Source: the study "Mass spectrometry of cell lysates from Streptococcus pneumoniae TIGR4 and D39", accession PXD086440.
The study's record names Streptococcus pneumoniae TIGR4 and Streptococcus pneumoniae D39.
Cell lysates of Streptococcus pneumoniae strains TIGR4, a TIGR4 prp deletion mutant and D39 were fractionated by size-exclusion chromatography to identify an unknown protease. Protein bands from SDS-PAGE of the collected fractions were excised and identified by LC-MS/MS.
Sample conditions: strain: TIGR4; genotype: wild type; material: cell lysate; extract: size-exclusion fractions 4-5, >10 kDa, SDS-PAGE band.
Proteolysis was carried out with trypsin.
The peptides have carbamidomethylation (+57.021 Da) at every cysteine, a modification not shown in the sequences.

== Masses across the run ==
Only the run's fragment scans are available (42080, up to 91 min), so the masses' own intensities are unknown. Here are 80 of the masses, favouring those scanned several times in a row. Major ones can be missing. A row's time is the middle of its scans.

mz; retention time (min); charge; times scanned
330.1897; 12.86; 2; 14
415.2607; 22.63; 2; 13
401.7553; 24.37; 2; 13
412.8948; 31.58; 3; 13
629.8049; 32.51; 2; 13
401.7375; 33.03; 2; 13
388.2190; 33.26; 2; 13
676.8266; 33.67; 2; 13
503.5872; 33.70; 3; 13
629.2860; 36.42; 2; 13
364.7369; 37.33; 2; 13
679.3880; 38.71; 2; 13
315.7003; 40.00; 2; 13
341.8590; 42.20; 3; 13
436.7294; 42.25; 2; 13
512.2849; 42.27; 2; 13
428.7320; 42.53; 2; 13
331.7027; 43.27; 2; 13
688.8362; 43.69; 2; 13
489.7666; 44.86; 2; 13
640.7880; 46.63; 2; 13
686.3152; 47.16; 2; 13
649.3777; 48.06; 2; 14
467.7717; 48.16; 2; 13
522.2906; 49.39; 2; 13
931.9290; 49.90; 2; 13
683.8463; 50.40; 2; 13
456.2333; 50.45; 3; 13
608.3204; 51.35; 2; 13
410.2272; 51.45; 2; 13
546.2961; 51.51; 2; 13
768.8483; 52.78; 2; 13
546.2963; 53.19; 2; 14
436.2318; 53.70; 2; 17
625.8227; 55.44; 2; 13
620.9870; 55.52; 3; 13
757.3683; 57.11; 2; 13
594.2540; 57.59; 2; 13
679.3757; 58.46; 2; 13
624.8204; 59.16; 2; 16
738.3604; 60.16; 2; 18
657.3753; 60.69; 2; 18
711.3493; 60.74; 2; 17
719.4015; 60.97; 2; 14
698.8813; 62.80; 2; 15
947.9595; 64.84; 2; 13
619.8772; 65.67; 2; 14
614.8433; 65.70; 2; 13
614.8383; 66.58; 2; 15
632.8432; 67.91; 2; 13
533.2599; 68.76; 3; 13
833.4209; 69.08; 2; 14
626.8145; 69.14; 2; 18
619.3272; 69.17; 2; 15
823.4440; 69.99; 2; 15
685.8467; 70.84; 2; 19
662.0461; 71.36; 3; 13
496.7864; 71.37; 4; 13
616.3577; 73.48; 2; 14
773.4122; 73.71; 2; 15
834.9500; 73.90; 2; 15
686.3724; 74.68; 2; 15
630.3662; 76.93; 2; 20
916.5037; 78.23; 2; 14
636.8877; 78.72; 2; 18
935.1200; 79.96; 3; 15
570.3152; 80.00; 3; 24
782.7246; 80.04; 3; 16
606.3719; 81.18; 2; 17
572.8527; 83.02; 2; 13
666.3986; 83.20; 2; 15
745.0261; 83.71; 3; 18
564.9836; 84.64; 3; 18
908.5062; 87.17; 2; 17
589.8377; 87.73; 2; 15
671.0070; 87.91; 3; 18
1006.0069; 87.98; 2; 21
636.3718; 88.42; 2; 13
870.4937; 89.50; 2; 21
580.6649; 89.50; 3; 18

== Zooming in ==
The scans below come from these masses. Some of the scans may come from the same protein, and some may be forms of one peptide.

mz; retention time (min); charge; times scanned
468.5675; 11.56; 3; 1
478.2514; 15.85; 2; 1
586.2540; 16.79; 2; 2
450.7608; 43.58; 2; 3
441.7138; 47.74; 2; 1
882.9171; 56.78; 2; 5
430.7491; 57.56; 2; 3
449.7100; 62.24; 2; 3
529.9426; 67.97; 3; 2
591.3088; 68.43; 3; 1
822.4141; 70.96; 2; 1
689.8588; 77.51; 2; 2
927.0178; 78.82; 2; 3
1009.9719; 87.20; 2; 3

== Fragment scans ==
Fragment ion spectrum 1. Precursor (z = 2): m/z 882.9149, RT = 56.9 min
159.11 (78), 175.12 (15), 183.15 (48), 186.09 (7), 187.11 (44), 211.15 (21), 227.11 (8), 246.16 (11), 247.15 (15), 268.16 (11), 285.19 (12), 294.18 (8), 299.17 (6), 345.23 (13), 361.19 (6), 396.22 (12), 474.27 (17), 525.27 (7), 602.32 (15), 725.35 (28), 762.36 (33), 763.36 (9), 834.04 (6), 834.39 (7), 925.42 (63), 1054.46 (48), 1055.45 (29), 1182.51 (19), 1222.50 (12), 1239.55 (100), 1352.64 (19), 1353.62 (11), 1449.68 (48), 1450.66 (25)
Matched peaks: 175.12 (y1 +R), 246.16 (y2 +A), 345.23 (y3 +V), 474.27 (y4 +E), 602.32 (y5 +Q), 762.36 (y6 +C), 925.42 (y7 +Y), 1054.46 (y8 +E), 1182.51 (y9 +Q), 1239.55 (y10 +G), 1352.64 (y11 +L), 1449.68 (y12 +P), 725.35 (y12++), 187.11 (b2 +SV), 1222.50 (y10-NH3), 159.11 (a2), 183.15 (int PL-CO), 186.09 (int GQ), 211.15 (int PL), 227.11 (int EP), 268.16 (int PLG), 299.17 (int LGQ), 525.27 (int PLGQE)
Ranking: {"SVEPLGQEYCQEVAR": "99%"}

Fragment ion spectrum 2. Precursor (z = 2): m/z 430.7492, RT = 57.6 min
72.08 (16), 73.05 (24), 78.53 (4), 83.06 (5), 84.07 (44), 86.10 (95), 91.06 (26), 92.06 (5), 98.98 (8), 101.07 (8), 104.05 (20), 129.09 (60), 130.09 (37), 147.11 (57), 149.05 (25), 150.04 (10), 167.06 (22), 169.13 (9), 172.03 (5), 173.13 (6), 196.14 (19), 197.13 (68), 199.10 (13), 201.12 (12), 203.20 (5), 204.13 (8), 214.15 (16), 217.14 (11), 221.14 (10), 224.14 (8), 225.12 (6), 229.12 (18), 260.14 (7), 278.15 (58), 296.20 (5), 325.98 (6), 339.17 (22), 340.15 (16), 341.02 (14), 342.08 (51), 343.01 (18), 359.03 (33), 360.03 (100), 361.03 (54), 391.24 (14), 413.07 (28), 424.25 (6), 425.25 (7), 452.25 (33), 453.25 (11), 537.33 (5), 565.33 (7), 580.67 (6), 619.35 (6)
Matched peaks: 147.11 (y1 +K), 278.15 (y2 +M), 391.24 (y3 +I), 619.35 (y5 +DL), 130.09 (y1-NH3), 260.14 (y2-H2O), 224.14 (b2-H2O), 225.12 (b2-NH3), 339.17 (b3-H2O), 340.15 (b3-NH3), 452.25 (b4-H2O), 565.33 (b5-H2O), 101.07 (a1), 214.15 (a2), 86.10 (imm L/I), 104.05 (imm M)
Ranking: {"QIDLIMK": "95%"}

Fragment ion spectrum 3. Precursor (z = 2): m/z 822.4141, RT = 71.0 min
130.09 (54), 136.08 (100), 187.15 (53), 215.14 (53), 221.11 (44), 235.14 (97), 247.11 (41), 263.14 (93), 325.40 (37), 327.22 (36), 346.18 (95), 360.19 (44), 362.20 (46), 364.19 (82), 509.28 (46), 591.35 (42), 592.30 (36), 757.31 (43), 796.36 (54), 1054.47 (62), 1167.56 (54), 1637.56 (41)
Matched peaks: 362.20 (y4), 509.28 (y5 +F), 1054.47 (y10), 1167.56 (y11 +I), 263.14 (b2 +VY), 364.19 (b3 +T), 130.09 (y1-NH3), 592.30 (y6-H2O), 346.18 (b3-H2O), 235.14 (a2), 187.15 (int TL-CO), 215.14 (int TL), 136.08 (imm Y)
Ranking: {"VYTLIEEGETFGASK": "90%"}

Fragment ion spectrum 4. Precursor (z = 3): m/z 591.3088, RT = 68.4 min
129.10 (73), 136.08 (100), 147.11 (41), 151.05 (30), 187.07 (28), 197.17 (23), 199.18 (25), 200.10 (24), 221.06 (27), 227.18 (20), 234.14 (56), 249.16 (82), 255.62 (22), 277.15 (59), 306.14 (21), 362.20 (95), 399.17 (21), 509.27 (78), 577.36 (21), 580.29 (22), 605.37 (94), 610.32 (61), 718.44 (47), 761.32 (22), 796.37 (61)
Matched peaks: 147.11 (y1 +K), 234.14 (y2 +S), 362.20 (y4 +GA), 509.27 (y5 +F), 610.32 (y6 +T), 796.37 (y8 +GE), 605.37 (b5), 718.44 (b6 +I), 129.10 (y1-H2O), 187.07 (int EG), 199.18 (int LI-CO), 227.18 (int LI), 136.08 (imm Y)
Ranking: {"KVYTLIEEGETFGASK": "99%"}

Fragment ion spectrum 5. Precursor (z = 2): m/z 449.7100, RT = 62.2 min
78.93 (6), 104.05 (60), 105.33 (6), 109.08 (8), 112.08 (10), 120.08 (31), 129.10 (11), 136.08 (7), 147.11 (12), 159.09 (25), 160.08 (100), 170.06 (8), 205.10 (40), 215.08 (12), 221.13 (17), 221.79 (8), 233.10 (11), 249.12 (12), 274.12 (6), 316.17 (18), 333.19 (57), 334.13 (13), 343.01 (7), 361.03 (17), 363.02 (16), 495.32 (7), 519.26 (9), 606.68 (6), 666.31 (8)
Matched peaks: 147.11 (y1 +K), 333.19 (y2 +W), 519.26 (y4 +AD), 233.10 (b2 +MT), 129.10 (y1-H2O), 316.17 (y2-NH3), 215.08 (b2-H2O), 205.10 (a2), 221.13 (int TF-CO), 249.12 (int TF), 104.05 (imm M), 120.08 (imm F), 159.09 (imm W)
Ranking: {"MTFADWK": "99%"}

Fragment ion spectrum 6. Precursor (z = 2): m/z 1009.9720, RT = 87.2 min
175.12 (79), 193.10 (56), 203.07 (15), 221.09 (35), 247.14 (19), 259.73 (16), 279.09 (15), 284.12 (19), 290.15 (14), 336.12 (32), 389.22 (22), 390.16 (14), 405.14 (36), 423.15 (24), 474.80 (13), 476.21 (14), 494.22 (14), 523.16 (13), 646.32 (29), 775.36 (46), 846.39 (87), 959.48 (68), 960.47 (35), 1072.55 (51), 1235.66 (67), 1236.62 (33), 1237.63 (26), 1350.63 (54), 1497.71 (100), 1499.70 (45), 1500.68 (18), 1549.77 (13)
Matched peaks: 175.12 (y1 +R), 290.15 (y2 +D), 389.22 (y3 +V), 646.32 (y5 +QE), 775.36 (y6 +E), 846.39 (y7 +A), 959.48 (y8 +L), 1072.55 (y9 +L), 1350.63 (y11 +DY), 1497.71 (y12 +F), 221.09 (b2 +GY), 336.12 (b3 +D), 423.15 (b4 +S), 405.14 (b4-H2O), 193.10 (a2), 203.07 (int DS), 247.14 (int VF)
Ranking: {"GYDSVFDYLLAEQEVDR": "99%"}

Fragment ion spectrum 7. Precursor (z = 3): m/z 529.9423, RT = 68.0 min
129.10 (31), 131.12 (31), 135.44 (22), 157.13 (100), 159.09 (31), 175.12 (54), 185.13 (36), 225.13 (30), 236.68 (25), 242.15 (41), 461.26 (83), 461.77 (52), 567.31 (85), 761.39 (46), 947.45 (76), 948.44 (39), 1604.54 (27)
Matched peaks: 175.12 (y1 +R), 761.39 (y6), 947.45 (y7 +W), 185.13 (b2 +AL), 157.13 (a2), 242.15 (int LQ), 159.09 (imm W)
Ranking: {"ALQGASIWDEVKDR": "90%"}

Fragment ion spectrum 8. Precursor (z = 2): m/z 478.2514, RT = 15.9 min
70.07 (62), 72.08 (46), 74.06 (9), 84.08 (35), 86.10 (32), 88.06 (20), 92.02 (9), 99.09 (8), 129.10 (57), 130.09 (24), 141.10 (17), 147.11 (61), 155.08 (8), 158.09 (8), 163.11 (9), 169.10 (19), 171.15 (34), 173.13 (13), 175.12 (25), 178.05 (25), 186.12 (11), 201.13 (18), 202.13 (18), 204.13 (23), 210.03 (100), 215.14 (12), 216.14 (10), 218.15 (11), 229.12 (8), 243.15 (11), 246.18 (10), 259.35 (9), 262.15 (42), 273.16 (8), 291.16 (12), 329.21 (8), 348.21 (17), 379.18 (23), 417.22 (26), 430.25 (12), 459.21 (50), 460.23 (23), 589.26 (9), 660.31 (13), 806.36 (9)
Matched peaks: no assignments
Ranking: unassigned

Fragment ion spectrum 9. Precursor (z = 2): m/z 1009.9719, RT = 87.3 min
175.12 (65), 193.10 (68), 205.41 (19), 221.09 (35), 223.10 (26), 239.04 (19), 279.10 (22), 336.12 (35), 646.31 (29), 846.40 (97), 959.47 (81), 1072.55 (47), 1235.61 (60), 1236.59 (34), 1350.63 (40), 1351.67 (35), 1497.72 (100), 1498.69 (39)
Same precursor as scan 6 and at about the same time. Shared peaks include that scan's b3, y1, y5, y7, y8, y9, y11 and y12.
Matched peaks: 175.12 (y1 +R), 646.31 (y5), 846.40 (y7 +AE), 959.47 (y8 +L), 1072.55 (y9 +L), 1235.61 (y10 +Y), 1350.63 (y11 +D), 1497.72 (y12 +F), 221.09 (b2 +GY), 336.12 (b3 +D), 193.10 (a2), 279.10 (int YD)
Ranking: {"GYDSVFDYLLAEQEVDR": "99%"}

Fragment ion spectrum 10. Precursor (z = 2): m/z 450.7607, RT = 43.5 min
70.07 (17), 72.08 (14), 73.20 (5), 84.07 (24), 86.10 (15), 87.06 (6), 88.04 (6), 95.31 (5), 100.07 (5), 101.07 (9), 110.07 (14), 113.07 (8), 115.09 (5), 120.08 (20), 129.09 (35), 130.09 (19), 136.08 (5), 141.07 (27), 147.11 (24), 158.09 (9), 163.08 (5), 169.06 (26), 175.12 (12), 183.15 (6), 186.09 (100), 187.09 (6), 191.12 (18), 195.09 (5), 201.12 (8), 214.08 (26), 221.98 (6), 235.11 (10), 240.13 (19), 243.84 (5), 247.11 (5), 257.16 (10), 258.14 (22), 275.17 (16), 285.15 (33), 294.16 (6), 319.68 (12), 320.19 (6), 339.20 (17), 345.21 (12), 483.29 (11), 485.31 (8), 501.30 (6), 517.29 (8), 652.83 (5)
Matched peaks: no assignments
Ranking: none found

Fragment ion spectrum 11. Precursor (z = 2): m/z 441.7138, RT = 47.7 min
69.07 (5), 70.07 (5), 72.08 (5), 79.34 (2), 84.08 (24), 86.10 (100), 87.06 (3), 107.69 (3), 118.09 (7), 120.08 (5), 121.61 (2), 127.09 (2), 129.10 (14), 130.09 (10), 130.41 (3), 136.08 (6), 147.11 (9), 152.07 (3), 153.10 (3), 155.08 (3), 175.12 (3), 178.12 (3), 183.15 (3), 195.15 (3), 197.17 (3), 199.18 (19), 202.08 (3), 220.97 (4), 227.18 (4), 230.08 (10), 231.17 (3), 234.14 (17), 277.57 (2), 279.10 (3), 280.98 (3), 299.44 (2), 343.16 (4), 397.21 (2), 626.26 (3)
Matched peaks: no assignments
Ranking: unassigned

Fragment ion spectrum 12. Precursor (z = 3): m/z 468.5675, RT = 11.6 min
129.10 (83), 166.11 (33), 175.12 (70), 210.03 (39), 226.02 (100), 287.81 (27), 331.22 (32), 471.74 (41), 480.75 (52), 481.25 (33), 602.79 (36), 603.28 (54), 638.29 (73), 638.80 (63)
Matched peaks: 175.12 (y1 +R), 331.22 (y2 +R), 166.11 (y2++), 602.79 (y9++), 638.29 (y10++ +A)
Ranking: {"KAISHEEM[+15.9949]MRR": "45%", "KAISHEEMM[+15.9949]RR": "25%", "KSISHEEMMRR": "20%"}

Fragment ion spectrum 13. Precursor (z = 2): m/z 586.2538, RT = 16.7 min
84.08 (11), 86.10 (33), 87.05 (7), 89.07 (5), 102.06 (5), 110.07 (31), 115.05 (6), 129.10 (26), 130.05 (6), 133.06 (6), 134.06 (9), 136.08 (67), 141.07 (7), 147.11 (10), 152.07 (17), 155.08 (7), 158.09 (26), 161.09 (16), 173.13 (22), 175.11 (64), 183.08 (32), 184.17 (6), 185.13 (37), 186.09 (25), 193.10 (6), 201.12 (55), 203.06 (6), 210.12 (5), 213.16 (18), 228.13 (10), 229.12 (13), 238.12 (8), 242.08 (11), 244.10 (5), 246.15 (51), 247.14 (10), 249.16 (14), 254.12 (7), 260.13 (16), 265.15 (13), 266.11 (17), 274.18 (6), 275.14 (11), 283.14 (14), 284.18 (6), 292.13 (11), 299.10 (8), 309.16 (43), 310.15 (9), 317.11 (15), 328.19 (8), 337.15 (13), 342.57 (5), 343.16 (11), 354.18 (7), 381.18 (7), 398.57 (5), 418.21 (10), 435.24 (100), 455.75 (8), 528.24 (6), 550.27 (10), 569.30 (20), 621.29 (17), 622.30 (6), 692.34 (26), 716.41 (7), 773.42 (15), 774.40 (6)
Matched peaks: 435.24 (y3 +PYR), 550.27 (y4 +D), 621.29 (y5 +A), 692.34 (y6 +A), 203.06 (b2 +DS), 317.11 (b4 +GG), 158.09 (y1-NH3), 418.21 (y3-NH3), 242.08 (b3-H2O), 292.13 (int GYA), 136.08 (imm Y)
Ranking: {"DSGGYAADPYR": "99%"}

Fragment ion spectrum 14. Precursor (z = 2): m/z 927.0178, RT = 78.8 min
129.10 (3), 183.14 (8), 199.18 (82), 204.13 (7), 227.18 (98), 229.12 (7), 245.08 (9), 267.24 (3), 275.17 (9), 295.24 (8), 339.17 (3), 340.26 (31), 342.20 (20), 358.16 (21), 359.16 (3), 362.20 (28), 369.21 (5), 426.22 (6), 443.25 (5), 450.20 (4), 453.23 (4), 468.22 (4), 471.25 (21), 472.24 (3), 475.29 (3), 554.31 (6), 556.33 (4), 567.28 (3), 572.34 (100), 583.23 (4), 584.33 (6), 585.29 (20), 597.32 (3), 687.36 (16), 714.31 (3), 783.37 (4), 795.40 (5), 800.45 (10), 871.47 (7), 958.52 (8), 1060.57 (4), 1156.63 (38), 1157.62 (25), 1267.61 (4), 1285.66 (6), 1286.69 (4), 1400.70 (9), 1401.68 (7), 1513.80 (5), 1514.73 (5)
Matched peaks: 204.13 (y2 +GK), 275.17 (y3 +A), 362.20 (y4 +S), 475.29 (y5 +I), 572.34 (y6 +P), 687.36 (y7 +D), 800.45 (y8 +L), 871.47 (y9 +A), 958.52 (y10 +S), 1156.63 (y12 +PT), 1285.66 (y13 +E), 1400.70 (y14 +D), 1513.80 (y15 +L), 227.18 (b2 +II), 340.26 (b3 +L), 129.10 (y1-H2O), 471.25 (y10-NH3++), 199.18 (a2), 229.12 (int LD), 245.08 (int DE), 342.20 (int LLD), 358.16 (int LDE), 585.29 (int PTSALD)
Ranking: {"IILLDEPTSALDPISAGK": "99%"}

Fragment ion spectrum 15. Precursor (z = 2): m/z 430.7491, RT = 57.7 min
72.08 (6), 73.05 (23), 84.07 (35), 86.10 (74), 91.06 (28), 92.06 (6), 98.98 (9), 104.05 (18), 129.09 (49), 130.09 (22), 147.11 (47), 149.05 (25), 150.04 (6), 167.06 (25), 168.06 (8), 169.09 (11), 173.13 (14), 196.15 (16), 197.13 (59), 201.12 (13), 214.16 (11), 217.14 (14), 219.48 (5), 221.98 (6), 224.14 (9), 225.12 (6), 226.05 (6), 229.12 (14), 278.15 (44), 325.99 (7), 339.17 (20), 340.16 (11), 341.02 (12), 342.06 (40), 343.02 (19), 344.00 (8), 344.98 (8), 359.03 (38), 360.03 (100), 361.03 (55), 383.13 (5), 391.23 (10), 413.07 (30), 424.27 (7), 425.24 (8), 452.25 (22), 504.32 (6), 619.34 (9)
The same precursor as scan 2 and at about the same time. Shared peaks include that scan's y1, y2, y3 and y5.
Matched peaks: 147.11 (y1 +K), 278.15 (y2 +M), 391.23 (y3 +I), 504.32 (y4 +L), 619.34 (y5 +D), 130.09 (y1-NH3), 224.14 (b2-H2O), 225.12 (b2-NH3), 339.17 (b3-H2O), 452.25 (b4-H2O), 214.16 (a2), 86.10 (imm L/I), 104.05 (imm M)
Ranking: {"QIDLIMK": "99%"}

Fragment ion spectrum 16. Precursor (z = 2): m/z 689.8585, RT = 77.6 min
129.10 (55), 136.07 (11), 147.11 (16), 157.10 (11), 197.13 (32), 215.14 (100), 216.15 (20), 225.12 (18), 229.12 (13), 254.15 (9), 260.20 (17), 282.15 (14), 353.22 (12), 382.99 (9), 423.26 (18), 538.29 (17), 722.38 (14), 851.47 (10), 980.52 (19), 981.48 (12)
Matched peaks: no assignments
Ranking: no confident match

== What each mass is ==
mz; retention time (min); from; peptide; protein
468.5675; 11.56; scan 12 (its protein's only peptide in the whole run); KAISHEEM[+15.9949]MRR (only a guess); Putative integrative and conjugative element protein (A0A098APN9), if the peptide is right (rests on one peptide)
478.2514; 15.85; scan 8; unassigned; -
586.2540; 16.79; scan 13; DSGGYAADPYR; Oligoendopeptidase F, putative (A0A0H2ZPT7)
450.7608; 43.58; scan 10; unassigned; -
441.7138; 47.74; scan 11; unassigned; -
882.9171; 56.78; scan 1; SVEPLGQEYCQEVAR; Oligoendopeptidase F, putative (A0A0H2ZPT7)
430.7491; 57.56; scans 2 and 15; QIDLIMK; Oligoendopeptidase F, putative (A0A0H2ZPT7)
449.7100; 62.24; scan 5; MTFADWK; Oligoendopeptidase F, putative (A0A0H2ZPT7)
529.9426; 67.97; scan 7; ALQGASIWDEVKDR; pstB1
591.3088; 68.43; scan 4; KVYTLIEEGETFGASK; Oligoendopeptidase F, putative (A0A0H2ZPT7)
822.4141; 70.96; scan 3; VYTLIEEGETFGASK; Oligoendopeptidase F, putative (A0A0H2ZPT7)
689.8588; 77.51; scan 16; unassigned; -
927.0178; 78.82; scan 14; IILLDEPTSALDPISAGK; pstB1
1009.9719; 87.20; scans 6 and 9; GYDSVFDYLLAEQEVDR; Oligoendopeptidase F, putative (A0A0H2ZPT7)

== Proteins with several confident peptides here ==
- Scans 1, 2, 3, 4, 5, 6, 9, 13 and 15: 7 peptides of Oligoendopeptidase F, putative (SPD_1571, A0A0H2ZPT7). These scans cover residues 245-261, 267-273, 295-301, 324-338, 354-364 and 465-480 of its 598 residues.
- Scans 7 and 14: 2 peptides of Phosphate import ATP-binding protein PstB 1 (pstB1, P63373). These scans cover residues 128-141 and 169-186 of its 252 residues.